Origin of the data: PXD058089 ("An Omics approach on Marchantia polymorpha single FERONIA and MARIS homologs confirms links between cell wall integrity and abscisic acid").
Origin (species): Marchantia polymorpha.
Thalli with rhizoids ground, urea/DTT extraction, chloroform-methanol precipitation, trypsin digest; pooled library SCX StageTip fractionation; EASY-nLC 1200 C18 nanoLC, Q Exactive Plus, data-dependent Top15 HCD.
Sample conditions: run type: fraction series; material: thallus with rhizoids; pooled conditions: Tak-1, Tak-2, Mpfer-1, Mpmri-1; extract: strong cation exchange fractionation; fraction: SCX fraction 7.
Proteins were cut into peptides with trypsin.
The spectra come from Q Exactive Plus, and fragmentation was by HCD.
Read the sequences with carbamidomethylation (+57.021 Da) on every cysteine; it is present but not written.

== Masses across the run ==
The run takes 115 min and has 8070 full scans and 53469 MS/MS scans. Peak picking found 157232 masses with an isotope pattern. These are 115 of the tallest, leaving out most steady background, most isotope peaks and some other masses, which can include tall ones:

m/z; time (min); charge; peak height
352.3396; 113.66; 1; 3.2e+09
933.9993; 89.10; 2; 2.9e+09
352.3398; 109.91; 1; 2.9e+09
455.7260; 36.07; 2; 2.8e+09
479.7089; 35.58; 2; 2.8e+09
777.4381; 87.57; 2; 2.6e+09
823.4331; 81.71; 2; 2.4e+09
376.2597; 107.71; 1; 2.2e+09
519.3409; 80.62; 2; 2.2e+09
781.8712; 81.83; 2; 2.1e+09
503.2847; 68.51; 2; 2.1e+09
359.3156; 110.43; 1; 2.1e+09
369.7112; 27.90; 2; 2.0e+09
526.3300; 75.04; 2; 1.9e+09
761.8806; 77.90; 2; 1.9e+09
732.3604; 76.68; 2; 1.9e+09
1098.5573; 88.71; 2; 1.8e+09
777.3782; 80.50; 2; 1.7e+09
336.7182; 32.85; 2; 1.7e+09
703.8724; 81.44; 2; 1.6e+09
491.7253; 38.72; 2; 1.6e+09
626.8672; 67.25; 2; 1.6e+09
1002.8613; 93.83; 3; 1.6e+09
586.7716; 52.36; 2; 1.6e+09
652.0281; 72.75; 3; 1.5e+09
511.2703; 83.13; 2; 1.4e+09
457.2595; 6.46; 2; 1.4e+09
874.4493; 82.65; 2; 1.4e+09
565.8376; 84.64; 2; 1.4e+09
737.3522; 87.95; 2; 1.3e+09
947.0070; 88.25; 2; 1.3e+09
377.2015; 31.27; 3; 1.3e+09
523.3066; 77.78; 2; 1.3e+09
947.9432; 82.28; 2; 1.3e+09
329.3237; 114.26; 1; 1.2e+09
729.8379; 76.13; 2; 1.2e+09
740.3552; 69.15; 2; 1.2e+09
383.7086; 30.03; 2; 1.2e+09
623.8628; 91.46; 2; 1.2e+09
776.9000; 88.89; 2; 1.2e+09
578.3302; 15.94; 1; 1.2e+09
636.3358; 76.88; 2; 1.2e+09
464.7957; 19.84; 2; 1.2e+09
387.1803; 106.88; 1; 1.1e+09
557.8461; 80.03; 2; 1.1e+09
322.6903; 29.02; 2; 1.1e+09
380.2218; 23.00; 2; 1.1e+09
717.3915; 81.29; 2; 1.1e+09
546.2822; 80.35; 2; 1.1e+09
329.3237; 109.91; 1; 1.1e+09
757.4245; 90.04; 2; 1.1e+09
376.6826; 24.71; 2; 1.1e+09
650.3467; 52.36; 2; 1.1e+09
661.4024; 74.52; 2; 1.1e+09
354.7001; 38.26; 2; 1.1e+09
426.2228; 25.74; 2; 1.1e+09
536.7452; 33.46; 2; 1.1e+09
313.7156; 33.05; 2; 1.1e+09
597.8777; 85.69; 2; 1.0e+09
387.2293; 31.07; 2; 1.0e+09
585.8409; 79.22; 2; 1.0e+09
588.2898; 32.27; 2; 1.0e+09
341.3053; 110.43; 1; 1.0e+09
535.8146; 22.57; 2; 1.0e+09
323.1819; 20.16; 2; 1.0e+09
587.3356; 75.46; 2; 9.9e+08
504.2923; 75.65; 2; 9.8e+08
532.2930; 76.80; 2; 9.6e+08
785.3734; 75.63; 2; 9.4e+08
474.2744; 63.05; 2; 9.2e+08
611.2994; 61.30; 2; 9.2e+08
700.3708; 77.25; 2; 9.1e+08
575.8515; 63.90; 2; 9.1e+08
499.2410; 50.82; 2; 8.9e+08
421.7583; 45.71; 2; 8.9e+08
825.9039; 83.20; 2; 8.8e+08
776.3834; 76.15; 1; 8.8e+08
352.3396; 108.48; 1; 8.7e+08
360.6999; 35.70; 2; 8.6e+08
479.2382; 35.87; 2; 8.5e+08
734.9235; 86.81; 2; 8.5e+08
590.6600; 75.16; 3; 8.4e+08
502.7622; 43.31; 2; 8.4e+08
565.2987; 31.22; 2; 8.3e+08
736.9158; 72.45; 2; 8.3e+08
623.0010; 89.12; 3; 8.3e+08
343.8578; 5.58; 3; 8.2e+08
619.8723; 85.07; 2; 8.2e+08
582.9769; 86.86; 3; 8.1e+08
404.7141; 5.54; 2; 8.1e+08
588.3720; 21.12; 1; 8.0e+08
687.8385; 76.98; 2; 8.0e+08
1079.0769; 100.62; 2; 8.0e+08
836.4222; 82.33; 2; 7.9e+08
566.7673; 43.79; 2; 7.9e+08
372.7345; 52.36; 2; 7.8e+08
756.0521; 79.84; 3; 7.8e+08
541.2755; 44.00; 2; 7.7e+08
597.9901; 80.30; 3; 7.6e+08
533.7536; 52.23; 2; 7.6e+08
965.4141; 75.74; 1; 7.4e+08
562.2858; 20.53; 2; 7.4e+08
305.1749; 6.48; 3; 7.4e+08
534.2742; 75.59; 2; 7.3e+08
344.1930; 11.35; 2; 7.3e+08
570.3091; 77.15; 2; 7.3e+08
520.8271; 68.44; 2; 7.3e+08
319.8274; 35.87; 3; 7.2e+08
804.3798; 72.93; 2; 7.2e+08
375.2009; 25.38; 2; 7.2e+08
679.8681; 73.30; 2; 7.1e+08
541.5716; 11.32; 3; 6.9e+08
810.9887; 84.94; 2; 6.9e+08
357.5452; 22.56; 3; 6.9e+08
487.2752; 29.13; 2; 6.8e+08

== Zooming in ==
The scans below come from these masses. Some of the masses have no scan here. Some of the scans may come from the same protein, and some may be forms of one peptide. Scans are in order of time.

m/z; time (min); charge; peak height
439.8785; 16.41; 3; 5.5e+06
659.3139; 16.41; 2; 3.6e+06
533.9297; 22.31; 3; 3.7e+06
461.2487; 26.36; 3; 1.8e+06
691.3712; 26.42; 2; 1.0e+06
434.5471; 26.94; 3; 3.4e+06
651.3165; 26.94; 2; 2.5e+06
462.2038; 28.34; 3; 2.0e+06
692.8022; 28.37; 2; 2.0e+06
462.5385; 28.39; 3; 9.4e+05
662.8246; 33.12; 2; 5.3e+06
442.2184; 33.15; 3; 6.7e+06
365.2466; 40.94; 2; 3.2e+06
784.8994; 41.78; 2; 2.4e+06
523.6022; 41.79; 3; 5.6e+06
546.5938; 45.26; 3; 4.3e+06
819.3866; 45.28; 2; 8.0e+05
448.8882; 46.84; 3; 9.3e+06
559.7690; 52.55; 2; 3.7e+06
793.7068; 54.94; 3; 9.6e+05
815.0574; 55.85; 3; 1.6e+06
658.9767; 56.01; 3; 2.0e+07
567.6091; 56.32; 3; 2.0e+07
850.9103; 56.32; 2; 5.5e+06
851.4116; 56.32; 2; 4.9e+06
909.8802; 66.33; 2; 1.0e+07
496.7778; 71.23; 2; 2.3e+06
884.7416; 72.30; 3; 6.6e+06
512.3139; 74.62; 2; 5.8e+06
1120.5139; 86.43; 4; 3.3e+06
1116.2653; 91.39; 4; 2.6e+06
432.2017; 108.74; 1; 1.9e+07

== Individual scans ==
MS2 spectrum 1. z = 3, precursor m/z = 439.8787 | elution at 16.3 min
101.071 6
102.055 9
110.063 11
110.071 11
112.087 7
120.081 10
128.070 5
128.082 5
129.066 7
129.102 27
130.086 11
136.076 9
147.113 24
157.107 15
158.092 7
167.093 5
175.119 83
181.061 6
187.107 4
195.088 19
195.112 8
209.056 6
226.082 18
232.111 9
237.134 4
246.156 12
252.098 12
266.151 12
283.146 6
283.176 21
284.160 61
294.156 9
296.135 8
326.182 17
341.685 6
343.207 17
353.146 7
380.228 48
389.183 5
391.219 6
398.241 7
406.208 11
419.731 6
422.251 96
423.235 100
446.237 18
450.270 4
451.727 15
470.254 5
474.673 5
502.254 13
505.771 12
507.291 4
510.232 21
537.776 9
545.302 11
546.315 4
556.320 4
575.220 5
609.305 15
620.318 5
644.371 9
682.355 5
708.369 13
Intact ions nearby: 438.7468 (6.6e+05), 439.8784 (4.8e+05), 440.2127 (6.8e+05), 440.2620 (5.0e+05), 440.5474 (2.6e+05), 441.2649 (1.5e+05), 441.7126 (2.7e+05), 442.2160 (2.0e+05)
Assigned peaks:
| m/z | ion |
|---|---|
| 175.119 | y1 +R |
| 510.232 | y4 +STM[Oxidation] |
| 609.305 | y5 +V |
| 708.369 | y6 +V |
| 451.727 | y8^2 +GH |
| 502.254 | y9^2 +T |
| 537.776 | y10^2 +A |
| 157.107 | y1-H2O |
| 158.092 | y1-NH3 |
| 446.237 | y4-CH4SO |
| 545.302 | y5-CH4SO |
| 644.371 | y6-CH4SO |
| 419.731 | y8-CH4SO^2 |
| 470.254 | y9-CH4SO^2 |
| 505.771 | y10-CH4SO^2 |
| 226.082 | b2-H2O |
| 102.055 | a1 |
| 294.156 | GHV internal |
| 296.135 | TGH internal |
| 423.235 | HVVS internal |
| 110.071 | Imm-H |
| 112.087 | Imm-R-NH3 |
Proposed sequence: ENATGHVVSTM[Oxidation]R (0.99)

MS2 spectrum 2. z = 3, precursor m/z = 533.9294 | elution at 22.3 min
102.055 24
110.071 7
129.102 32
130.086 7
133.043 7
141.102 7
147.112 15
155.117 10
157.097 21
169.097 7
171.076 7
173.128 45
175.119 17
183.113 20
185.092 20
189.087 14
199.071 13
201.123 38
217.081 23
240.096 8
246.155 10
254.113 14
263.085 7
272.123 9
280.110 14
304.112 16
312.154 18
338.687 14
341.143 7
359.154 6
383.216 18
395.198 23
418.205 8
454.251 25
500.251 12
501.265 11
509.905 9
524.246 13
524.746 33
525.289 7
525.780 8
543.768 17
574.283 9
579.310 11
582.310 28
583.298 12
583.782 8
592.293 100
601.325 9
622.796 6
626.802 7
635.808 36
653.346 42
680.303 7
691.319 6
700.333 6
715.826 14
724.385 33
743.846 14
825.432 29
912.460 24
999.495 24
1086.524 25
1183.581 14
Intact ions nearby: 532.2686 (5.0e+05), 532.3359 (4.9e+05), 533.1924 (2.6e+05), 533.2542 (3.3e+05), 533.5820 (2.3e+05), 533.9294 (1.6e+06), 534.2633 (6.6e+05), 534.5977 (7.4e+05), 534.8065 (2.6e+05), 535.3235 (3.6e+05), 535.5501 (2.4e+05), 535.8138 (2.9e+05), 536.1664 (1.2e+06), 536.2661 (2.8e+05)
Assigned peaks:
| m/z | ion |
|---|---|
| 175.119 | y1 +R |
| 246.155 | y2 +A |
| 383.216 | y3 +H |
| 454.251 | y4 +A |
| 582.310 | y5 +Q |
| 653.346 | y6 +A |
| 724.385 | y7 +A |
| 825.432 | y8 +T |
| 912.460 | y9 +S |
| 999.495 | y10 +S |
| 500.251 | y10^2 |
| 1086.524 | y11 +S |
| 543.768 | y11^2 |
| 1183.581 | y12 +P |
| 592.293 | y12^2 |
| 635.808 | y13^2 +S |
| 700.333 | y14^2 +E |
| 743.846 | y15^2 +S |
| 201.123 | b2 +LS |
| 583.782 | y12-NH3^2 |
| 626.802 | y13-H2O^2 |
| 691.319 | y14-H2O^2 |
| 183.113 | b2-H2O |
| 312.154 | b3-H2O |
| 173.128 | a2 |
| 157.097 | SP-CO internal |
| 171.076 | ST-H2O internal |
| 185.092 | SP internal |
| 189.087 | ST internal |
| 199.071 | SE-H2O internal |
| 217.081 | SE internal |
| 254.113 | SPS-H2O internal |
| 272.123 | SPS internal |
| 304.112 | SES internal |
| 359.154 | SPSS internal |
| 102.055 | Imm-E |
| 110.071 | Imm-H |
Proposed sequence: LSESPSSSTAAQAHAR (0.99)

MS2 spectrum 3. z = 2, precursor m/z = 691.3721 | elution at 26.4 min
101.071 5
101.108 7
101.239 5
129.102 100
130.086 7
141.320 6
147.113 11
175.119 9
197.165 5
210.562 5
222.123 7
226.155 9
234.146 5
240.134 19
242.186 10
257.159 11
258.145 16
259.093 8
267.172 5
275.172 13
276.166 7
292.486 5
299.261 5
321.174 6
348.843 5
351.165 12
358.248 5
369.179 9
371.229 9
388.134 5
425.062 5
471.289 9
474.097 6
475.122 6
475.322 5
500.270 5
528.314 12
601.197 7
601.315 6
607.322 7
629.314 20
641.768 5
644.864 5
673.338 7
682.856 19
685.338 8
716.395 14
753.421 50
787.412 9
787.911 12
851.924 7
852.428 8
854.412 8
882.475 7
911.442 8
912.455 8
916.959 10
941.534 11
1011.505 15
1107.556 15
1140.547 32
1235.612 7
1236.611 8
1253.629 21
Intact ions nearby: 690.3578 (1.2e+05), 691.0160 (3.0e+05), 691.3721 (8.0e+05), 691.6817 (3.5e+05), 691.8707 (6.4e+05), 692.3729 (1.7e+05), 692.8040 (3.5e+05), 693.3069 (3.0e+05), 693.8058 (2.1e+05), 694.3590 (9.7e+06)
Assigned peaks:
| m/z | ion |
|---|---|
| 147.113 | y1 +K |
| 275.172 | y2 +Q |
| 471.289 | y4 +PV |
| 528.314 | y5 +G |
| 753.421 | y7 +PQ |
| 882.475 | y8 +E |
| 1011.505 | y9 +E |
| 1140.547 | y10 +E |
| 1253.629 | y11 +L |
| 242.186 | b2 +KL |
| 371.229 | b3 +E |
| 500.270 | b4 +E |
| 629.314 | b5 +E |
| 854.412 | b7 +PQ |
| 911.442 | b8 +G |
| 1107.556 | b10 +PV |
| 1235.612 | b11 +Q |
| 129.102 | y1-H2O |
| 130.086 | y1-NH3 |
| 257.159 | y2-H2O |
| 258.145 | y2-NH3 |
| 1236.611 | y11-NH3 |
| 101.108 | a1 |
| 601.315 | a5 |
| 682.856 | precursor-NH3^2 |
| 259.093 | EE internal |
| 388.134 | EEE internal |
| 101.071 | Imm-Q |
Proposed sequence: KLEEEPQGPVQK (0.99)

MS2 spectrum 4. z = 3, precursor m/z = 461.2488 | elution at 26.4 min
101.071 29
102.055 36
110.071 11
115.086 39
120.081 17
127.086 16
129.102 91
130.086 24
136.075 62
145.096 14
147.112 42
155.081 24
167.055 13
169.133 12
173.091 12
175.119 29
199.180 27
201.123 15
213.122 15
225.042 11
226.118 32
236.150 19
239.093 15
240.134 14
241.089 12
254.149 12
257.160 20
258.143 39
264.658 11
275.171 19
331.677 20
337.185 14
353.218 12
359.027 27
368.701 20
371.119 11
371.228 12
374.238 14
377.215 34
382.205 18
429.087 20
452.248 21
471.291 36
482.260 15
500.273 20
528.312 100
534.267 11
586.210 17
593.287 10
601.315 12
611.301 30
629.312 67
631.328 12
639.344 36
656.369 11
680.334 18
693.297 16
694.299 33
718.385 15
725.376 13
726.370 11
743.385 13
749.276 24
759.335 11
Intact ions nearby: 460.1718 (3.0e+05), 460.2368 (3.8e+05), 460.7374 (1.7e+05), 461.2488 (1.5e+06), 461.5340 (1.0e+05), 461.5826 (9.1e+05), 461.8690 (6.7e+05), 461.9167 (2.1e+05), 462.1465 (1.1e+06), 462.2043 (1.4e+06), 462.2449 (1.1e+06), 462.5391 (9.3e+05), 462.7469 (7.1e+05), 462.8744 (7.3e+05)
Same neutral mass as scan 3, at another charge and at about the same time. Shared peaks include that scan's b3, b4, b5, y1, y2, y4 and y5.
Assigned peaks:
| m/z | ion |
|---|---|
| 147.112 | y1 +K |
| 275.171 | y2 +Q |
| 374.238 | y3 +V |
| 471.291 | y4 +P |
| 236.150 | y4^2 |
| 528.312 | y5 +G |
| 264.658 | y5^2 |
| 656.369 | y6 +Q |
| 377.215 | y7^2 +P |
| 371.228 | b3 +KLE |
| 500.273 | b4 +E |
| 629.312 | b5 +E |
| 726.370 | b6 +P |
| 129.102 | y1-H2O |
| 130.086 | y1-NH3 |
| 257.160 | y2-H2O |
| 258.143 | y2-NH3 |
| 639.344 | y6-NH3 |
| 368.701 | y7-NH3^2 |
| 353.218 | b3-H2O |
| 482.260 | b4-H2O |
| 611.301 | b5-H2O |
| 601.315 | a5 |
| 254.149 | GPV internal |
| 382.205 | QGPV internal |
| 101.071 | Imm-Q |
| 102.055 | Imm-E |
Proposed sequence: KLEEEPQGPVQK (0.99)

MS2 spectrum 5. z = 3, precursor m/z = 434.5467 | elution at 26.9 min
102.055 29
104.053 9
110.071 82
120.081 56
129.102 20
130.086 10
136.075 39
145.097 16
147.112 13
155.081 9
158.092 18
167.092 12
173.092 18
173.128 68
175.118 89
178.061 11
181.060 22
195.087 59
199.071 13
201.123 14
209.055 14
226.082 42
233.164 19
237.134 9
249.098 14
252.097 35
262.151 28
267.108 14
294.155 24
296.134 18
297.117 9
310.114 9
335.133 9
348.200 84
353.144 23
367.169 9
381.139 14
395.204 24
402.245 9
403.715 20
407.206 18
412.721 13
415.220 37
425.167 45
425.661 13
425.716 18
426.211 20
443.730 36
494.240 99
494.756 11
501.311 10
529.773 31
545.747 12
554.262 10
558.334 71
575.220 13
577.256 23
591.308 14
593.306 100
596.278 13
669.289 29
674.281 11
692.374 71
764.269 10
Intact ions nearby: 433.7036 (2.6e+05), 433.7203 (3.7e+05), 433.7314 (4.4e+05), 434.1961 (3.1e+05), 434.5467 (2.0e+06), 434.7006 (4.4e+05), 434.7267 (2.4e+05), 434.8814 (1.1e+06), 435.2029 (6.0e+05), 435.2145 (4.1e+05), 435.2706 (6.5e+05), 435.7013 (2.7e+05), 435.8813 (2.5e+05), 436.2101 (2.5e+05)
Compared with scan 1, this peptide measures about 16.00 Da lighter. Recurring here: that scan's y1. Shifted by that mass, divided by the ion's charge: that scan's y4 to 494.240, y5 to 593.306, y6 to 692.374, y8^2 to 443.730, y10^2 to 529.773.
Assigned peaks:
| m/z | ion |
|---|---|
| 175.118 | y1 +R |
| 407.206 | y3 +TM |
| 494.240 | y4 +S |
| 593.306 | y5 +V |
| 692.374 | y6 +V |
| 415.220 | y7^2 +H |
| 443.730 | y8^2 +G |
| 529.773 | y10^2 +AT |
| 158.092 | y1-NH3 |
| 226.082 | b2-H2O |
| 297.117 | b3-H2O |
| 102.055 | a1 |
| 294.155 | GHV internal |
| 296.134 | TGH internal |
| 367.169 | ATGH internal |
| 395.204 | TGHV internal |
| 104.053 | Imm-M |
| 110.071 | Imm-H |
Proposed sequence: ENATGHVVSTMR (0.99)

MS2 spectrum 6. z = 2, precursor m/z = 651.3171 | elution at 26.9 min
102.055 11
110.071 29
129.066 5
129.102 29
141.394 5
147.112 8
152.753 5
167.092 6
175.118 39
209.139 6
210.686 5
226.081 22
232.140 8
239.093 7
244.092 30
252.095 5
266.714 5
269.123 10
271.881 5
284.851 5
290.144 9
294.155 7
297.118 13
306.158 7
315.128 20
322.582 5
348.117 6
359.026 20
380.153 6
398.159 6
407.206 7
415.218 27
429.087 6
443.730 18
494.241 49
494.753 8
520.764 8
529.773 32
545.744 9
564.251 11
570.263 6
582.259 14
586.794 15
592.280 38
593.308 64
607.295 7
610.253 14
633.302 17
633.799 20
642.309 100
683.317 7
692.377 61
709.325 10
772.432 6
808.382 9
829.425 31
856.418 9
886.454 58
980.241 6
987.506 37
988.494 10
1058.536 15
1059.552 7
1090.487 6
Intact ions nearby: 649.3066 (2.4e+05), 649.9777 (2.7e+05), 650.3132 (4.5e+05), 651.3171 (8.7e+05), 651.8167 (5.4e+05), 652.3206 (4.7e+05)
The same neutral mass as scan 5, at another charge and at about the same time. The peaks in common include scan 5's y1, y3, y4, y5, y6, y7^2, y8^2 and y10^2.
Assigned peaks:
| m/z | ion |
|---|---|
| 175.118 | y1 +R |
| 306.158 | y2 +M |
| 407.206 | y3 +T |
| 494.241 | y4 +S |
| 593.308 | y5 +V |
| 692.377 | y6 +V |
| 829.425 | y7 +H |
| 415.218 | y7^2 |
| 886.454 | y8 +G |
| 443.730 | y8^2 |
| 987.506 | y9 +T |
| 1058.536 | y10 +A |
| 529.773 | y10^2 |
| 586.794 | y11^2 +N |
| 244.092 | b2 +EN |
| 315.128 | b3 +A |
| 610.253 | b6 +TGH |
| 709.325 | b7 +V |
| 808.382 | b8 +V |
| 564.251 | b11^2 +STM |
| 520.764 | y10-H2O^2 |
| 226.081 | b2-H2O |
| 297.118 | b3-H2O |
| 398.159 | b4-H2O |
| 102.055 | a1 |
| 582.259 | a6 |
| 642.309 | precursor-H2O^2 |
| 294.155 | GHV internal |
| 110.071 | Imm-H |
Proposed sequence: ENATGHVVSTMR (0.99)

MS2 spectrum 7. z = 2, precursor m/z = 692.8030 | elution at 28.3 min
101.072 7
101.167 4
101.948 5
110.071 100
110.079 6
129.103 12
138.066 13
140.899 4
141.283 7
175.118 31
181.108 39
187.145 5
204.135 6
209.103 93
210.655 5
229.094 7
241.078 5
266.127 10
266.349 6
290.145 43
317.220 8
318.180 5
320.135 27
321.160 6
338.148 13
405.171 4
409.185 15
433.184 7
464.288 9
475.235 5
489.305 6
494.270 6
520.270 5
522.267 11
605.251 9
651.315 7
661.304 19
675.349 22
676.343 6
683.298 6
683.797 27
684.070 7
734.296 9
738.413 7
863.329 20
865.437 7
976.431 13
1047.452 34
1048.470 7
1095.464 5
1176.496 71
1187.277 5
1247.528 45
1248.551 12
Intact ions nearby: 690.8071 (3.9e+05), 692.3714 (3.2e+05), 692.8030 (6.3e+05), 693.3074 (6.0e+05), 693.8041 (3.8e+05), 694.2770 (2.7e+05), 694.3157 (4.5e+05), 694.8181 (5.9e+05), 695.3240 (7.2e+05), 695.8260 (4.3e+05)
Assigned peaks:
| m/z | ion |
|---|---|
| 175.118 | y1 +R |
| 290.145 | y2 +D |
| 405.171 | y3 +D |
| 605.251 | y5 +AE |
| 734.296 | y6 +E |
| 863.329 | y7 +E |
| 976.431 | y8 +L |
| 1047.452 | y9 +A |
| 1176.496 | y10 +E |
| 1247.528 | y11 +A |
| 209.103 | b2 +HA |
| 338.148 | b3 +E |
| 409.185 | b4 +A |
| 522.267 | b5 +L |
| 651.315 | b6 +E |
| 1095.464 | b10 |
| 320.135 | b3-H2O |
| 181.108 | a2 |
| 494.270 | a5 |
| 683.797 | precursor-H2O^2 |
| 110.071 | Imm-H |
Proposed sequence: HAEALEEAEDDR (0.99)

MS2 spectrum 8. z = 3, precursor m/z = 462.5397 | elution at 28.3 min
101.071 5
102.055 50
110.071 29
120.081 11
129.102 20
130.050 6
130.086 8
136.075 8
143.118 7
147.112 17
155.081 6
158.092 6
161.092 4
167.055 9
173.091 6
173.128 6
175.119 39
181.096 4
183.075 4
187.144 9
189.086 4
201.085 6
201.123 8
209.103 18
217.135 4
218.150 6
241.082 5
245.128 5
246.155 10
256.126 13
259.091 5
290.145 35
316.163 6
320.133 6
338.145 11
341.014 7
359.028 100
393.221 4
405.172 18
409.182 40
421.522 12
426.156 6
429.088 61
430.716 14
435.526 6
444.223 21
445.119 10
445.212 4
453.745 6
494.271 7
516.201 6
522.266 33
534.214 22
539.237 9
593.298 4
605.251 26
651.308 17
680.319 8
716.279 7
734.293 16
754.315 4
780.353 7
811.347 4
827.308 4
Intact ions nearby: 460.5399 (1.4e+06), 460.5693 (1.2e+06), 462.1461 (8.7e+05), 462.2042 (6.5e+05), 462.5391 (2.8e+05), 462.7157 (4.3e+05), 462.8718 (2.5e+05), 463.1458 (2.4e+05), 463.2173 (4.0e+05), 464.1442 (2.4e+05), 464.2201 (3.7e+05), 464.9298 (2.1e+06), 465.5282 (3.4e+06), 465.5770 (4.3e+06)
Assigned peaks:
| m/z | ion |
|---|---|
| 175.119 | y1 +R |
| 290.145 | y2 +D |
| 405.172 | y3 +D |
| 534.214 | y4 +E |
| 605.251 | y5 +A |
| 734.293 | y6 +E |
| 209.103 | b2 +HA |
| 338.145 | b3 +E |
| 409.182 | b4 +A |
| 522.266 | b5 +L |
| 651.308 | b6 +E |
| 780.353 | b7 +E |
| 158.092 | y1-NH3 |
| 516.201 | y4-H2O |
| 716.279 | y6-H2O |
| 320.133 | b3-H2O |
| 494.271 | a5 |
| 102.055 | Imm-E |
| 110.071 | Imm-H |
Proposed sequence: HAEALEEAEDDR as its M+1 isotope (0.99)

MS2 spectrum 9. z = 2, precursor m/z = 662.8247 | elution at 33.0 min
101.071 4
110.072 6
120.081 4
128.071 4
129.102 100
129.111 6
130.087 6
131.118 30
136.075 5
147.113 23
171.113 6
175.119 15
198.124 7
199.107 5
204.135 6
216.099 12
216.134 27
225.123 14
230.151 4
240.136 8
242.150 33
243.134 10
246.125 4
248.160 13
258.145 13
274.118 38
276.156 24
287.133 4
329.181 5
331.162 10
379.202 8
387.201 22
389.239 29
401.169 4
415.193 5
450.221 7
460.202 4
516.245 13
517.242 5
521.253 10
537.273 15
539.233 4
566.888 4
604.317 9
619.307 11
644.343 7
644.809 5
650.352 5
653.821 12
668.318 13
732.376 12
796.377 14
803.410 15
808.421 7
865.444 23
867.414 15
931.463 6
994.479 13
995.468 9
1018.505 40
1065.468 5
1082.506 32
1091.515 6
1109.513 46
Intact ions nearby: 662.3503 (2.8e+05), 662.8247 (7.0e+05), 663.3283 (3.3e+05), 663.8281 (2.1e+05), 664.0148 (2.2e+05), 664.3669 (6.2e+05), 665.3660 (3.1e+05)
Assigned peaks:
| m/z | ion |
|---|---|
| 147.113 | y1 +K |
| 248.160 | y2 +T |
| 379.202 | y3 +M |
| 537.273 | y5 +SA |
| 650.352 | y6 +L |
| 808.421 | y8 +SA |
| 865.444 | y9 +G |
| 994.479 | y10 +E |
| 1109.513 | y11 +D |
| 619.307 | y12^2 +K |
| 216.134 | b2 +SK |
| 331.162 | b3 +D |
| 460.202 | b4 +E |
| 129.102 | y1-H2O |
| 130.087 | y1-NH3 |
| 230.151 | y2-H2O |
| 1091.515 | y11-H2O |
| 198.124 | b2-H2O |
| 199.107 | b2-NH3 |
| 653.821 | precursor-H2O^2 |
| 216.099 | GSA internal |
| 329.181 | GSAL internal |
Proposed sequence: SKDEGSALSAMTK (0.99)

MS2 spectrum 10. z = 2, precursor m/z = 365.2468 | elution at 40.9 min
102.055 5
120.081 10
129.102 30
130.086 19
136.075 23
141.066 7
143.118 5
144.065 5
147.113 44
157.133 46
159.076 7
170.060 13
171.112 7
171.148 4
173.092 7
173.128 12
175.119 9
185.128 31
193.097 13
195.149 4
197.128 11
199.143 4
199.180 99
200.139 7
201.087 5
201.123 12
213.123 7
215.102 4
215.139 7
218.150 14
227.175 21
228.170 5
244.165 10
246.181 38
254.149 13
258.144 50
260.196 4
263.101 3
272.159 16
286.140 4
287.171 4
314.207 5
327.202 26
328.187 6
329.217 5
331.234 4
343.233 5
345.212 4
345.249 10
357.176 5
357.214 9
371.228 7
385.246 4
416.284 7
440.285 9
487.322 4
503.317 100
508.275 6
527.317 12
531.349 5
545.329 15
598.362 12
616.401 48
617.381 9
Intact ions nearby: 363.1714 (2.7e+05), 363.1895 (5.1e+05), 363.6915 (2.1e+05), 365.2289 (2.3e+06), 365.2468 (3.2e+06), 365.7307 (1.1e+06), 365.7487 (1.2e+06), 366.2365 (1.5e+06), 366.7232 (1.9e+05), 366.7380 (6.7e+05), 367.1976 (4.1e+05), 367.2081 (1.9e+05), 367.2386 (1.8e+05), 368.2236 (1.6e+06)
Assigned peaks:
| m/z | ion |
|---|---|
| 147.113 | y1 +K |
| 246.181 | y2 +V |
| 345.249 | y3 +V |
| 416.284 | y4 +A |
| 503.317 | y5 +S |
| 616.401 | y6 +L |
| 227.175 | b2 +LL |
| 314.207 | b3 +S |
| 385.246 | b4 +A |
| 129.102 | y1-H2O |
| 130.086 | y1-NH3 |
| 228.170 | y2-H2O |
| 199.180 | a2 |
| 141.066 | SA-H2O internal |
| 143.118 | AV-CO internal |
| 159.076 | SA internal |
| 171.112 | AV internal |
| 171.148 | VV-CO internal |
| 173.128 | LS-CO internal |
| 199.143 | VV internal |
| 201.123 | LS internal |
| 254.149 | LSA-H2O internal |
| 258.144 | SAV internal |
| 272.159 | LSA internal |
| 357.214 | SAVV internal |
| 371.228 | LSAV internal |
Proposed sequence: LLSAVVK (0.95)

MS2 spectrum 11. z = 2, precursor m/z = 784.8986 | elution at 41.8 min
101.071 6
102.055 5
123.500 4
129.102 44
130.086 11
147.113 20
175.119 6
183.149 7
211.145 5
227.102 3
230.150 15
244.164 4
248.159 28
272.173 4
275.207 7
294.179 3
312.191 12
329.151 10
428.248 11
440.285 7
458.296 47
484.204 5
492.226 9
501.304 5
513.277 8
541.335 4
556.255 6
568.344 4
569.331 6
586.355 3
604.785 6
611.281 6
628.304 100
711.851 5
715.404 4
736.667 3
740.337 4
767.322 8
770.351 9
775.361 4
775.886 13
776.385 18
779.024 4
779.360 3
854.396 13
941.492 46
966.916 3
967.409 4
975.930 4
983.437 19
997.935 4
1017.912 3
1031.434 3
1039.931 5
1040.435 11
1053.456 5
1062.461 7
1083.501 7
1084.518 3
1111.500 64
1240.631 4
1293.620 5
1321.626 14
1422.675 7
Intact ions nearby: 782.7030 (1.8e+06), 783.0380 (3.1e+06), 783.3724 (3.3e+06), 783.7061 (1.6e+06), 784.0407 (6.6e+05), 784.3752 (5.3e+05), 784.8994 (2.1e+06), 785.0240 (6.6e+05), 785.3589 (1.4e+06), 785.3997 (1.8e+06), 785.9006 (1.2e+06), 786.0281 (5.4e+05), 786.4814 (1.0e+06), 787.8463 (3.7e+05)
Assigned peaks:
| m/z | ion |
|---|---|
| 147.113 | y1 +K |
| 248.159 | y2 +T |
| 458.296 | y4 +PL |
| 586.355 | y5 +Q |
| 715.404 | y6 +E |
| 941.492 | y8 +PE |
| 1240.631 | y11 +AID |
| 329.151 | b3 +RGD |
| 513.277 | b5 +AI |
| 628.304 | b6 +D |
| 854.396 | b8 +PE |
| 983.437 | b9 +E |
| 492.226 | b9^2 |
| 1111.500 | b10 +Q |
| 556.255 | b10^2 |
| 604.785 | b11^2 +P |
| 1321.626 | b12 +L |
| 1422.675 | b13 +T |
| 711.851 | b13^2 |
| 129.102 | y1-H2O |
| 130.086 | y1-NH3 |
| 230.150 | y2-H2O |
| 440.285 | y4-H2O |
| 568.344 | y5-H2O |
| 569.331 | y5-NH3 |
| 611.281 | b6-NH3 |
| 1083.501 | a10 |
| 775.886 | precursor-H2O^2 |
| 776.385 | precursor-NH3^2 |
| 183.149 | PL-CO internal |
| 211.145 | PL internal |
| 227.102 | PE internal |
| 294.179 | PLT-H2O internal |
| 312.191 | PLT internal |
| 484.204 | PEEQ internal |
| 101.071 | Imm-Q |
| 102.055 | Imm-E |
Proposed sequence: RGDAIDPEEQPLTK (0.99)

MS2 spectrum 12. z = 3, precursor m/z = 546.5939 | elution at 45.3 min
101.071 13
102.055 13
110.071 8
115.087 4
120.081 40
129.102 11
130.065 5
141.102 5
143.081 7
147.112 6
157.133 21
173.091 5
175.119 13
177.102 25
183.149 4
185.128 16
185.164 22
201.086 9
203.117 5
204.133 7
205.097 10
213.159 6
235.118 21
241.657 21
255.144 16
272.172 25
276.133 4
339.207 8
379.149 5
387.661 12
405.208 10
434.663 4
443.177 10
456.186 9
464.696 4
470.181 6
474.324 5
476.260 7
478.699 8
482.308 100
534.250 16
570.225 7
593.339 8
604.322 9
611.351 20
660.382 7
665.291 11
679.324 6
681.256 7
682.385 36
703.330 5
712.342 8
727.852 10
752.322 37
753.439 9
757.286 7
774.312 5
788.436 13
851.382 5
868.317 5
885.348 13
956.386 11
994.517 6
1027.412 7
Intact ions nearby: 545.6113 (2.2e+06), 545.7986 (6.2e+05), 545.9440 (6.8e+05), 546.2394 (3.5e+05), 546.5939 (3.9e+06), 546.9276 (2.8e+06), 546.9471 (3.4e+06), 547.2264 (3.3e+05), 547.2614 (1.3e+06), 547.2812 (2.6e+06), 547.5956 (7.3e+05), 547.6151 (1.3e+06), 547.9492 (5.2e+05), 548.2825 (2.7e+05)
Assigned peaks:
| m/z | ion |
|---|---|
| 175.119 | y1 +R |
| 272.172 | y2 +P |
| 482.308 | y4 +PL |
| 241.657 | y4^2 |
| 611.351 | y5 +E |
| 682.385 | y6 +A |
| 205.097 | b2 +GF |
| 276.133 | b3 +A |
| 757.286 | b7 |
| 379.149 | b7^2 |
| 885.348 | b8 +Q |
| 443.177 | b8^2 |
| 956.386 | b9 +A |
| 478.699 | b9^2 |
| 255.144 | y2-NH3 |
| 593.339 | y5-H2O |
| 868.317 | b8-NH3 |
| 434.663 | b8-NH3^2 |
| 470.181 | b9-NH3^2 |
| 570.225 | b11-NH3^2 |
| 177.102 | a2 |
| 115.087 | AA-CO internal |
| 143.081 | AA internal |
| 173.091 | AE-CO internal |
| 201.086 | AE internal |
| 101.071 | Imm-Q |
| 102.055 | Imm-E |
| 110.071 | Imm-H |
| 120.081 | Imm-F |
Proposed sequence: GFADHDNQAAEPLPR (0.99)

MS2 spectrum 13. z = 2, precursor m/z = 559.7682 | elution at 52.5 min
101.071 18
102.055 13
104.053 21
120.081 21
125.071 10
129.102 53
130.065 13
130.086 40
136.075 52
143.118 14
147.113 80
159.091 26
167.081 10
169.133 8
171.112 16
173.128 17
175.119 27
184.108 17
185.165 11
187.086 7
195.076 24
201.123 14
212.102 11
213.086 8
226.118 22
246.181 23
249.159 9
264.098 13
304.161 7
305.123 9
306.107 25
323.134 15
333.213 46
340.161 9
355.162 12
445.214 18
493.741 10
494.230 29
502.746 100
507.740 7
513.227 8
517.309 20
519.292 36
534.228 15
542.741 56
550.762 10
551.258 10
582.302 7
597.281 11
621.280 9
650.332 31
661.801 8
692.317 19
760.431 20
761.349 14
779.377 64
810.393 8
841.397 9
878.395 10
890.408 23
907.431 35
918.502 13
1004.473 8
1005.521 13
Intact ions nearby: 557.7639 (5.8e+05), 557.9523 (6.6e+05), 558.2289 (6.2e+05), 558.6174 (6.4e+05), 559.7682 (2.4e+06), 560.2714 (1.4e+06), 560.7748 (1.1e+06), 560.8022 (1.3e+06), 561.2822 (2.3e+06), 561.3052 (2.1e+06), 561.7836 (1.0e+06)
Assigned peaks:
| m/z | ion |
|---|---|
| 147.113 | y1 +K |
| 246.181 | y2 +V |
| 333.213 | y3 +S |
| 519.292 | y4 +W |
| 650.332 | y5 +M |
| 779.377 | y6 +E |
| 907.431 | y7 +Q |
| 502.746 | y8^2 +P |
| 212.102 | b2 +NP |
| 340.161 | b3 +Q |
| 129.102 | y1-H2O |
| 130.086 | y1-NH3 |
| 890.408 | y7-NH3 |
| 445.214 | y7-H2O^2 |
| 493.741 | y8-H2O^2 |
| 494.230 | y8-NH3^2 |
| 195.076 | b2-NH3 |
| 323.134 | b3-NH3 |
| 184.108 | a2 |
| 550.762 | precursor-H2O^2 |
| 551.258 | precursor-NH3^2 |
| 226.118 | PQ internal |
| 355.162 | PQE internal |
| 101.071 | Imm-Q |
| 102.055 | Imm-E |
| 104.053 | Imm-M |
| 159.091 | Imm-W |
Proposed sequence: NPQEMWSVK (0.99)

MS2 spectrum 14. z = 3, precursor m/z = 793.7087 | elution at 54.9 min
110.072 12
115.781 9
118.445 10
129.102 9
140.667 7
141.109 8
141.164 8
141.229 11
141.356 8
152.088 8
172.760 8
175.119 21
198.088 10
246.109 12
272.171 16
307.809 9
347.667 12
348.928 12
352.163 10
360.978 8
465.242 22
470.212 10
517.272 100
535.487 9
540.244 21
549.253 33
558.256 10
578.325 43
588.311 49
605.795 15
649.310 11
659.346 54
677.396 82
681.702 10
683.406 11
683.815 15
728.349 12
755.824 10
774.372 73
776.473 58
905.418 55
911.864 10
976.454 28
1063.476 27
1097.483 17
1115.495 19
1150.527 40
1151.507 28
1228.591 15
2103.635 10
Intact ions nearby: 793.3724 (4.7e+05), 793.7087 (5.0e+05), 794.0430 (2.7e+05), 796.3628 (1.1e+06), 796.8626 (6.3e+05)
Assigned peaks:
| m/z | ion |
|---|---|
| 175.119 | y1 +R |
| 517.272 | y5 |
| 588.311 | y6 +A |
| 659.346 | y7 +A |
| 774.372 | y8 +D |
| 905.418 | y9 +M |
| 976.454 | y10 +A |
| 1063.476 | y11 +S |
| 1150.527 | y12 +S |
| 1115.495 | b13 |
| 558.256 | b13^2 |
| 1228.591 | b14 +I |
| 198.088 | b3-H2O |
| 1097.483 | b13-H2O |
| 549.253 | b13-H2O^2 |
| 605.795 | b14-H2O^2 |
| 649.310 | b15-H2O^2 |
| 728.349 | b17-H2O^2 |
| 246.109 | SSA internal |
Proposed sequence: ASGGADRGPGTTSISSAMDAAPSSAR as its M+1 isotope (0.90)

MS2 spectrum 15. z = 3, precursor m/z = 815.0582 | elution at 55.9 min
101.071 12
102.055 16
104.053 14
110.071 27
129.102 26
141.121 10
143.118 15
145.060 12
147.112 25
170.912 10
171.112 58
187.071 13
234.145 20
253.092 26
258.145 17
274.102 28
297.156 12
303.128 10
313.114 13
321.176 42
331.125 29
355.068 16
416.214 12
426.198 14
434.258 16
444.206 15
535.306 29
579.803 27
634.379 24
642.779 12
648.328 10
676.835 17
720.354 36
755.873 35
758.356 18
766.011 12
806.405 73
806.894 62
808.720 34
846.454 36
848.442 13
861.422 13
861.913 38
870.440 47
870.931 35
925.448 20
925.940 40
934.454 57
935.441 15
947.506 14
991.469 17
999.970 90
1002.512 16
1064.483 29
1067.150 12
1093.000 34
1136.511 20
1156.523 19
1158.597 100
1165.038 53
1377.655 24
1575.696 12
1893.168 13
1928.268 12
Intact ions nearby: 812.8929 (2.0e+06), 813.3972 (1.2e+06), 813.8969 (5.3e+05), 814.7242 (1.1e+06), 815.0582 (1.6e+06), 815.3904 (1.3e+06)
Assigned peaks:
| m/z | ion |
|---|---|
| 147.112 | y1 +K |
| 234.145 | y2 +S |
| 321.176 | y3 +S |
| 434.258 | y4 +L |
| 535.306 | y5 +T |
| 634.379 | y6 +V |
| 846.454 | y8 +PD |
| 947.506 | y9 +T |
| 1158.597 | y11 +PN |
| 579.803 | y11^2 |
| 648.328 | y12^2 +H |
| 676.835 | y13^2 +G |
| 720.354 | y14^2 +S |
| 755.873 | y15^2 +A |
| 806.405 | y16^2 +T |
| 870.440 | y17^2 +Q |
| 934.454 | y18^2 +Q |
| 999.970 | y19^2 +M |
| 1064.483 | y20^2 +E |
| 1093.000 | y21^2 +G |
| 1136.511 | y22^2 +S |
| 1165.038 | y23^2 +G |
| 171.112 | b2 +IG |
| 258.145 | b3 +S |
| 444.206 | b5 +GE |
| 642.779 | b13^2 |
| 129.102 | y1-H2O |
| 861.422 | y17-H2O^2 |
| 861.913 | y17-NH3^2 |
| 925.448 | y18-H2O^2 |
| 925.940 | y18-NH3^2 |
| 991.469 | y19-NH3^2 |
| 1156.523 | y23-NH3^2 |
| 297.156 | b4-H2O |
| 426.198 | b5-H2O |
| 143.118 | a2 |
| 416.214 | a5 |
| 808.720 | precursor-H2O^3 |
| 145.060 | GS internal |
| 187.071 | GE internal |
| 274.102 | SGE internal |
| 331.125 | GSGE internal |
| 101.071 | Imm-Q |
| 102.055 | Imm-E |
| 104.053 | Imm-M |
| 110.071 | Imm-H |
Proposed sequence: IGSGEMQQTASGHPNTPDVTLSSK as its M+1 isotope (0.99)

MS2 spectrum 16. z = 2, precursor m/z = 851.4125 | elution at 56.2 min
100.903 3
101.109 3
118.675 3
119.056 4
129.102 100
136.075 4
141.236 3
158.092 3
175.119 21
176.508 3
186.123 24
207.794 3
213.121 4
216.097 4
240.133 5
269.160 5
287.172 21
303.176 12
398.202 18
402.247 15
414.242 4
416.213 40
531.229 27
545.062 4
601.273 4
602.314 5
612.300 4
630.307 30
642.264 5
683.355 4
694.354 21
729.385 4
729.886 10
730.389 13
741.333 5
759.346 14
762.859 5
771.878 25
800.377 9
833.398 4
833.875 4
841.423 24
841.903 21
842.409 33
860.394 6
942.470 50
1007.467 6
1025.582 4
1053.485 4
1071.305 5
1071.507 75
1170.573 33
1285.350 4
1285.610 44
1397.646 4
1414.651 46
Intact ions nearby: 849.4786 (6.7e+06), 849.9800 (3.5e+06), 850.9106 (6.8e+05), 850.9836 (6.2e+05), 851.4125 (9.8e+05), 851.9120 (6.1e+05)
Assigned peaks:
| m/z | ion |
|---|---|
| 175.119 | y1 +R |
| 303.176 | y2 +Q |
| 402.247 | y3 +V |
| 694.354 | y5 +YE |
| 841.423 | y6 +F |
| 942.470 | y7 +T |
| 1071.507 | y8 +E |
| 1170.573 | y9 +V |
| 1285.610 | y10 +D |
| 1414.651 | y11 +E |
| 771.878 | y12^2 +K |
| 800.377 | y13^2 +G |
| 287.172 | b3 +TGK |
| 416.213 | b4 +E |
| 630.307 | b6 +DV |
| 759.346 | b7 +E |
| 860.394 | b8 +T |
| 1007.467 | b9 +F |
| 158.092 | y1-NH3 |
| 1053.485 | y8-H2O |
| 1397.646 | y11-NH3 |
| 762.859 | y12-H2O^2 |
| 269.160 | b3-H2O |
| 398.202 | b4-H2O |
| 612.300 | b6-H2O |
| 741.333 | b7-H2O |
| 602.314 | a6 |
| 841.903 | precursor-H2O^2 |
| 842.409 | precursor-NH3^2 |
| 186.123 | GK internal |
| 136.075 | Imm-Y |
Proposed sequence: TGKEDVETFYEVQR as its M+1 isotope (0.99)

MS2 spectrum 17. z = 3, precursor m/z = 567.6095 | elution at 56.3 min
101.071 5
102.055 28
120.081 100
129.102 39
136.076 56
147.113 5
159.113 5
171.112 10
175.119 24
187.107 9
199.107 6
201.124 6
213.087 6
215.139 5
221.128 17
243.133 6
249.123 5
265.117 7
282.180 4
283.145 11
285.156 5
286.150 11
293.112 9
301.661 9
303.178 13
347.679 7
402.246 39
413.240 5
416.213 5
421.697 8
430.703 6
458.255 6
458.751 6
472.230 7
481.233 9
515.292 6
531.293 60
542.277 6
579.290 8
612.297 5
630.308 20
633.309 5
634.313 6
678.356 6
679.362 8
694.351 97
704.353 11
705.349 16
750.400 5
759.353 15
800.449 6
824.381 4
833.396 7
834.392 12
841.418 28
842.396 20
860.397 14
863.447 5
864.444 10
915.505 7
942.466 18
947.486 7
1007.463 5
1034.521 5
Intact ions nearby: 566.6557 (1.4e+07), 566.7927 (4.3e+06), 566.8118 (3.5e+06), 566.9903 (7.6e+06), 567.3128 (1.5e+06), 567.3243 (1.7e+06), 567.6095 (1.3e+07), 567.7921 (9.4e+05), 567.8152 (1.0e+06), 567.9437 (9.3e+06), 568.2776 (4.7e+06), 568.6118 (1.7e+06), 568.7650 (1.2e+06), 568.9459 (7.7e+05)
Assigned peaks:
| m/z | ion |
|---|---|
| 175.119 | y1 +R |
| 303.178 | y2 +Q |
| 402.246 | y3 +V |
| 531.293 | y4 +E |
| 694.351 | y5 +Y |
| 347.679 | y5^2 |
| 841.418 | y6 +F |
| 942.466 | y7 +T |
| 416.213 | b4 |
| 630.308 | b6 +DV |
| 759.353 | b7 +E |
| 860.397 | b8 +T |
| 430.703 | b8^2 |
| 1007.463 | b9 +F |
| 286.150 | y2-NH3 |
| 612.297 | b6-H2O |
| 421.697 | b8-H2O^2 |
| 221.128 | TF-CO internal |
| 249.123 | TF internal |
| 265.117 | YE-CO internal |
| 293.112 | YE internal |
| 101.071 | Imm-Q |
| 102.055 | Imm-E |
| 120.081 | Imm-F |
| 136.076 | Imm-Y |
Proposed sequence: TGKEDVETFYEVQR (0.99)

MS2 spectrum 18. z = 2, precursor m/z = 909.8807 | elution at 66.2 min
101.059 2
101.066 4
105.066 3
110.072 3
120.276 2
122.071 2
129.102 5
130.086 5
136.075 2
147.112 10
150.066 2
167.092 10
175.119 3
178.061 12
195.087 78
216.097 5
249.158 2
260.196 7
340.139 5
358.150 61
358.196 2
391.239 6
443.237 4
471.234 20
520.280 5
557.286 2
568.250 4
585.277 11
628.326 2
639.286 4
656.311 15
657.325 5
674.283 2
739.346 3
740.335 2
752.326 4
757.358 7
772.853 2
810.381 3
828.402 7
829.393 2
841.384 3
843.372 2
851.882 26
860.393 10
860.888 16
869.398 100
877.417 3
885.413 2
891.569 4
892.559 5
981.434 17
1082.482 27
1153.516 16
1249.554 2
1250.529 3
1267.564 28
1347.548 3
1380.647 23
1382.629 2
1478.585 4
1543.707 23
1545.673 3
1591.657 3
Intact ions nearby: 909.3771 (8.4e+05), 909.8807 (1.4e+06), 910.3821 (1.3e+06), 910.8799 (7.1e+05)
Assigned peaks: no assignments
Proposed sequence: no confident match

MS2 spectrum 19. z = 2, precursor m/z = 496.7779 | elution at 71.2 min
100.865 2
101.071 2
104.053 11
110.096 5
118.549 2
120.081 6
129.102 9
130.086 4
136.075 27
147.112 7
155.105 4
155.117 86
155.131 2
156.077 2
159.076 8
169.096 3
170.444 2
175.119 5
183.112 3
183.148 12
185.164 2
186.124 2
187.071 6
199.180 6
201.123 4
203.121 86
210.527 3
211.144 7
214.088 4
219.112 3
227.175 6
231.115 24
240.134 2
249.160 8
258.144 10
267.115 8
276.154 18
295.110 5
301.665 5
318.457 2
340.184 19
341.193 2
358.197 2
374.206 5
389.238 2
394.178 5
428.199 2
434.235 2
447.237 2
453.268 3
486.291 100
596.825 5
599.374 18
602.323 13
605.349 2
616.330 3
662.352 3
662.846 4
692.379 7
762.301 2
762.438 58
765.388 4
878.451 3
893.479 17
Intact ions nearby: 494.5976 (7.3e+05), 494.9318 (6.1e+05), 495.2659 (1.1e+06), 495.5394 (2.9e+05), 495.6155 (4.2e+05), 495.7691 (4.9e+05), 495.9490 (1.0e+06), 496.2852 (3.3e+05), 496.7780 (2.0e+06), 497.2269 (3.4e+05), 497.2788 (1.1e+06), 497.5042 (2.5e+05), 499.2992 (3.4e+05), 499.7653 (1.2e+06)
Assigned peaks:
| m/z | ion |
|---|---|
| 147.112 | y1 +K |
| 276.154 | y2 +E |
| 389.238 | y3 +I |
| 486.291 | y4 +P |
| 599.374 | y5 +L |
| 762.438 | y6 +Y |
| 893.479 | y7 +M |
| 231.115 | b2 +VM |
| 394.178 | b3 +Y |
| 129.102 | y1-H2O |
| 130.086 | y1-NH3 |
| 258.144 | y2-H2O |
| 203.121 | a2 |
| 183.148 | LP-CO internal |
| 211.144 | LP internal |
| 267.115 | MY-CO internal |
| 295.110 | MY internal |
| 340.184 | PIE internal |
| 374.206 | YLP internal |
| 453.268 | LPIE internal |
| 104.053 | Imm-M |
| 136.075 | Imm-Y |
Proposed sequence: VMYLPIEK (0.99)

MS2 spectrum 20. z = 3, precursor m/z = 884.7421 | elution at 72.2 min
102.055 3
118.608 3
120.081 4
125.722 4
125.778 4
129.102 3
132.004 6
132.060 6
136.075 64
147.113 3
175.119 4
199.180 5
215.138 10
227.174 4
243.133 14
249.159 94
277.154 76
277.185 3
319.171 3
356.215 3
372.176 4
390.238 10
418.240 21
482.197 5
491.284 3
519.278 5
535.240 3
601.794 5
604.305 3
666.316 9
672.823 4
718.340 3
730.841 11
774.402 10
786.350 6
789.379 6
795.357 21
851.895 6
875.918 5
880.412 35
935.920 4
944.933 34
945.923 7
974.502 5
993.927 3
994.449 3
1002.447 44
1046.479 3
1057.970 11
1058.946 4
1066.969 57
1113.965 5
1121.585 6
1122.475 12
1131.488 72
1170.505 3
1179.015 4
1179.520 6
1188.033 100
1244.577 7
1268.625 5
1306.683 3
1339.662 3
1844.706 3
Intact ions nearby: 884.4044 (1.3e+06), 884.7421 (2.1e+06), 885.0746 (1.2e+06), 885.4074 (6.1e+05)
Assigned peaks: no assignments
Proposed sequence: unidentified

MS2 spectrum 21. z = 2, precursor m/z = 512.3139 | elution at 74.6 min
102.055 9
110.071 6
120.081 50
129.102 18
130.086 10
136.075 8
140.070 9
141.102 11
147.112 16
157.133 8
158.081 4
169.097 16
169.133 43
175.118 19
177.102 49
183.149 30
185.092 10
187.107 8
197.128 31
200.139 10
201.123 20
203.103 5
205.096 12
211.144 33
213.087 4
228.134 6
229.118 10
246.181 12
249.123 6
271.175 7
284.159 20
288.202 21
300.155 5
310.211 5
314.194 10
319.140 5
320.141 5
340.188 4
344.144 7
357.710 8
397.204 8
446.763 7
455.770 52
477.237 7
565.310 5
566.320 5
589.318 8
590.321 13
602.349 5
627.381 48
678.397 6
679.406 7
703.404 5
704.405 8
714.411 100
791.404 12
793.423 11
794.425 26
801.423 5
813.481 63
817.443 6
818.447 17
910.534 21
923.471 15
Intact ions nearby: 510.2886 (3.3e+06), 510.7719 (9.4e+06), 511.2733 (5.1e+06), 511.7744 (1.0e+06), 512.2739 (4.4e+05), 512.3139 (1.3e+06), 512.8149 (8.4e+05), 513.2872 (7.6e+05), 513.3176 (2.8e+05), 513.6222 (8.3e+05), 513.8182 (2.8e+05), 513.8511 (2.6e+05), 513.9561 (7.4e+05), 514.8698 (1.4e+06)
Assigned peaks:
| m/z | ion |
|---|---|
| 175.118 | y1 +R |
| 288.202 | y2 +I |
| 627.381 | y5 +PLE |
| 314.194 | y5^2 |
| 714.411 | y6 +S |
| 357.710 | y6^2 |
| 813.481 | y7 +V |
| 910.534 | y8 +P |
| 455.770 | y8^2 |
| 211.144 | b2 +LP |
| 310.211 | b3 +V |
| 271.175 | y2-NH3 |
| 446.763 | y8-H2O^2 |
| 183.149 | a2 |
| 169.097 | VS-H2O internal |
| 169.133 | PV-CO internal |
| 185.092 | SP internal |
| 187.107 | VS internal |
| 197.128 | PV internal |
| 284.159 | PVS internal |
| 340.188 | PLE internal |
| 102.055 | Imm-E |
Proposed sequence: LPVSPLEIR (0.99)

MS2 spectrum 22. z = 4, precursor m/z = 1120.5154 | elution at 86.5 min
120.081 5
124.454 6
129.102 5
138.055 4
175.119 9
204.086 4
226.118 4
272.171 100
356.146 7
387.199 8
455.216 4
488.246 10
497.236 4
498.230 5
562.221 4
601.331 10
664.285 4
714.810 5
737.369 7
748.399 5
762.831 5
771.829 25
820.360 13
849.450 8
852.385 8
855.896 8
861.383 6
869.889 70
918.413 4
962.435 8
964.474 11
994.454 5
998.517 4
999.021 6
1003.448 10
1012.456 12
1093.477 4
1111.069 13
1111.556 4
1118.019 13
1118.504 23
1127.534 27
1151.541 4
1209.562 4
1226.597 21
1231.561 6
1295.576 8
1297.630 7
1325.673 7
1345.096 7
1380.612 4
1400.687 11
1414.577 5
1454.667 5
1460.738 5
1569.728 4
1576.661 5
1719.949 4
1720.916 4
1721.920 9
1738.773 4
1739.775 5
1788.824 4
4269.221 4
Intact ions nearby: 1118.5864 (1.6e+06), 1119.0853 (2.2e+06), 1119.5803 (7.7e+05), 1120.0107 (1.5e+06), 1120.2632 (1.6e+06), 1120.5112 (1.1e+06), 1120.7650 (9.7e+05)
Assigned peaks:
| m/z | ion |
|---|---|
| 175.119 | y1 +R |
| 272.171 | y2 +P |
| 387.199 | y3 +D |
| 488.246 | y4 +T |
| 601.331 | y5 +L |
| 748.399 | y6 +F |
| 849.450 | y7 +T |
| 964.474 | y8 +D |
| 1127.534 | y9 +Y |
| 1226.597 | y10 +V |
| 1325.673 | y11 +V |
| 1569.728 | y13 +DE |
| 1231.561 | y32^3 |
| 498.230 | b4 |
| 664.285 | b11^2 |
| 714.810 | b12^2 +T |
| 771.829 | b13^2 +N |
| 820.360 | b14^2 +P |
| 1738.773 | b15 +V |
| 869.889 | b15^2 |
| 918.413 | b16^2 +P |
| 1012.456 | b18^2 +ST |
| 1118.019 | b20^2 +PN |
| 1295.576 | b23^2 +PEE |
| 1345.096 | b24^2 +V |
| 1380.612 | b25^2 +A |
| 1209.562 | y10-NH3 |
| 762.831 | b13-H2O^2 |
| 861.383 | b15-NH3^2 |
| 1003.448 | b18-H2O^2 |
| 356.146 | PEE internal |
| 455.216 | PEEV internal |
| 497.236 | PSTPN internal |
| 120.081 | Imm-F |
| 1739.775 | b15 isotope |
Proposed sequence: RPEDSQAYEHNTNPVPSTPNPEEVAM[Oxidation]DEVVYDTFLTDPR as its M+3 isotope (0.98)

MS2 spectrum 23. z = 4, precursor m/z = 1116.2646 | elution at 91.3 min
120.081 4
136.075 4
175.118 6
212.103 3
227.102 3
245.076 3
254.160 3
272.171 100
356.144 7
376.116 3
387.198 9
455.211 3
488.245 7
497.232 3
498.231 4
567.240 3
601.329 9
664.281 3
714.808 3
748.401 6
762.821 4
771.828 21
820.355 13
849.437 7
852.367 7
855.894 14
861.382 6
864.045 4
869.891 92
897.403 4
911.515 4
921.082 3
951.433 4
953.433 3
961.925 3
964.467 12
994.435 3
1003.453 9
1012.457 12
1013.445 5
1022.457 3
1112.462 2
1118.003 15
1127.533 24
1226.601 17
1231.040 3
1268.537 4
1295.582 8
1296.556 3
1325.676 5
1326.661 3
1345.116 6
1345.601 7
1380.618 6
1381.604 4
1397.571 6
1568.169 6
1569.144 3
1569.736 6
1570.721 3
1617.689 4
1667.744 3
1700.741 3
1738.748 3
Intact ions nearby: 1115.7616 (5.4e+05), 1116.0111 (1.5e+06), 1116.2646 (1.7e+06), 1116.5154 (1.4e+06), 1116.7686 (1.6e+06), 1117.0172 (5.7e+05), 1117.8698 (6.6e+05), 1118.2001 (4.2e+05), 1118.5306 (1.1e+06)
Assigned peaks:
| m/z | ion |
|---|---|
| 175.118 | y1 +R |
| 272.171 | y2 +P |
| 387.198 | y3 +D |
| 488.245 | y4 +T |
| 601.329 | y5 +L |
| 748.401 | y6 +F |
| 849.437 | y7 +T |
| 964.467 | y8 +D |
| 1127.533 | y9 +Y |
| 1226.601 | y10 +V |
| 1325.676 | y11 +V |
| 1569.736 | y13 +DE |
| 254.160 | b2 +RP |
| 498.231 | b4 +ED |
| 664.281 | b11^2 |
| 714.808 | b12^2 +T |
| 771.828 | b13^2 +N |
| 820.355 | b14^2 +P |
| 1738.748 | b15 +V |
| 869.891 | b15^2 |
| 961.925 | b17^2 +PS |
| 1012.457 | b18^2 +T |
| 1118.003 | b20^2 +PN |
| 1231.040 | b22^2 +PE |
| 1295.582 | b23^2 +E |
| 864.045 | b23^3 |
| 1345.116 | b24^2 +V |
| 1380.618 | b25^2 +A |
| 1568.169 | b28^2 +MDE |
| 1617.689 | b29^2 +V |
| 762.821 | b13-H2O^2 |
| 861.382 | b15-NH3^2 |
| 953.433 | b17-NH3^2 |
| 1003.453 | b18-H2O^2 |
| 212.103 | NP internal |
| 227.102 | PE internal |
| 245.076 | ED internal |
| 356.144 | PEE internal |
| 376.116 | MDE internal |
| 455.211 | PEEV internal |
| 497.232 | PSTPN internal |
| 567.240 | PNPEE internal |
| 120.081 | Imm-F |
| 136.075 | Imm-Y |
Proposed sequence: RPEDSQAYEHNTNPVPSTPNPEEVAMDEVVYDTFLTDPR as its M+2 isotope (0.99)

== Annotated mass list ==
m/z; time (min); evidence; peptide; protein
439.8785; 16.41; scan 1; ENATGHVVSTM[Oxidation]R; Cyclic nucleotide-binding domain-containing protein (A0A176VY60)
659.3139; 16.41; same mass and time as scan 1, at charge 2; ENATGHVVSTM[Oxidation]R; Cyclic nucleotide-binding domain-containing protein (A0A176VY60)
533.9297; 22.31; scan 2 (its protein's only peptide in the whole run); LSESPSSSTAAQAHAR; Mediator complex subunit 15 KIX domain-containing protein (A0A176VEU0) (rests on one peptide)
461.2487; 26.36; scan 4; KLEEEPQGPVQK; SUMO-activating enzyme subunit (A0A176WH66)
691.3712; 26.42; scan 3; KLEEEPQGPVQK; SUMO-activating enzyme subunit (A0A176WH66)
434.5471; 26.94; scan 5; ENATGHVVSTMR; Cyclic nucleotide-binding domain-containing protein (A0A176VY60)
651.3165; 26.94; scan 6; ENATGHVVSTMR; Cyclic nucleotide-binding domain-containing protein (A0A176VY60)
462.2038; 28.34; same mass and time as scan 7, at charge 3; HAEALEEAEDDR; Pinin/SDK/MemA protein domain-containing protein (A0A176VJN5)
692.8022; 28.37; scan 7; HAEALEEAEDDR; Pinin/SDK/MemA protein domain-containing protein (A0A176VJN5)
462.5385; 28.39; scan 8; HAEALEEAEDDR as its M+1 isotope; Pinin/SDK/MemA protein domain-containing protein (A0A176VJN5)
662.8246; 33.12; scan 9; SKDEGSALSAMTK; SUMO-activating enzyme subunit (A0A176WH66)
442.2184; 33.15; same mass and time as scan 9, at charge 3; SKDEGSALSAMTK; SUMO-activating enzyme subunit (A0A176WH66)
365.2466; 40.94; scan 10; LLSAVVK; Pinin/SDK/MemA protein domain-containing protein (A0A176VJN5)
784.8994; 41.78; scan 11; RGDAIDPEEQPLTK; Pinin/SDK/MemA protein domain-containing protein (A0A176VJN5)
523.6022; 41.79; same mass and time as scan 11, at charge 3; RGDAIDPEEQPLTK; Pinin/SDK/MemA protein domain-containing protein (A0A176VJN5)
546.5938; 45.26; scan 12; GFADHDNQAAEPLPR; Pinin/SDK/MemA protein domain-containing protein (A0A176VJN5)
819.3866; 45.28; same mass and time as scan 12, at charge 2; GFADHDNQAAEPLPR; Pinin/SDK/MemA protein domain-containing protein (A0A176VJN5)
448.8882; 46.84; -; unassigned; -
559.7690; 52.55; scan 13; NPQEMWSVK; SUMO-activating enzyme subunit (A0A176WH66)
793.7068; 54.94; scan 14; ASGGADRGPGTTSISSAMDAAPSSAR as its M+1 isotope; Cyclic nucleotide-binding domain-containing protein (A0A176VY60)
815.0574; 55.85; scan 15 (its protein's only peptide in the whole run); IGSGEMQQTASGHPNTPDVTLSSK as its M+1 isotope; Mediator complex subunit 15 KIX domain-containing protein (A0A176VEU0) (rests on one peptide)
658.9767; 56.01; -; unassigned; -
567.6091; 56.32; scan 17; TGKEDVETFYEVQR; Cyclic nucleotide-binding domain-containing protein (A0A176VY60)
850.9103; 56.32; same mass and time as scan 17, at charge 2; TGKEDVETFYEVQR; Cyclic nucleotide-binding domain-containing protein (A0A176VY60)
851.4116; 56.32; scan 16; TGKEDVETFYEVQR as its M+1 isotope; Cyclic nucleotide-binding domain-containing protein (A0A176VY60)
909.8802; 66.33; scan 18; unassigned; -
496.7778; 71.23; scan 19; VMYLPIEK; Cyclic nucleotide-binding domain-containing protein (A0A176VY60)
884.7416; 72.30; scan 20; unassigned; -
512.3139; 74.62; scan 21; LPVSPLEIR; Cyclic nucleotide-binding domain-containing protein (A0A176VY60)
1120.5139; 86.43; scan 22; RPEDSQAYEHNTNPVPSTPNPEEVAM[Oxidation]DEVVYDTFLTDPR as its M+3 isotope; Cyclic nucleotide-binding domain-containing protein (A0A176VY60)
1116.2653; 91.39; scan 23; RPEDSQAYEHNTNPVPSTPNPEEVAMDEVVYDTFLTDPR as its M+2 isotope; Cyclic nucleotide-binding domain-containing protein (A0A176VY60)
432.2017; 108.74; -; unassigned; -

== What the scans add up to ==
- Scans 1, 5, 6, 14, 16, 17, 19, 21, 22 and 23: 6 peptides of Cyclic nucleotide-binding domain-containing protein (AXG93_4620s1370, A0A176VY60). These scans cover residues 2-9, 41-66, 140-151, 290-303, 333-371 and 385-393 of its 525 residues.
- Scans 2 and 15: 2 peptides of Mediator complex subunit 15 KIX domain-containing protein (AXG93_1976s1060, A0A176VEU0). These scans cover residues 166-205 of its 239 residues.
- Scans 3, 4, 9 and 13: 3 peptides of SUMO-activating enzyme subunit (AXG93_3384s1190, A0A176WH66). These scans cover residues 291-303, 308-316 and 600-611 of its 615 residues.
- Scans 7, 8, 10, 11 and 12: 4 peptides of Pinin/SDK/MemA protein domain-containing protein (AXG93_948s1390, A0A176VJN5). These scans cover residues 177-190, 193-199, 221-232 and 254-268 of its 529 residues.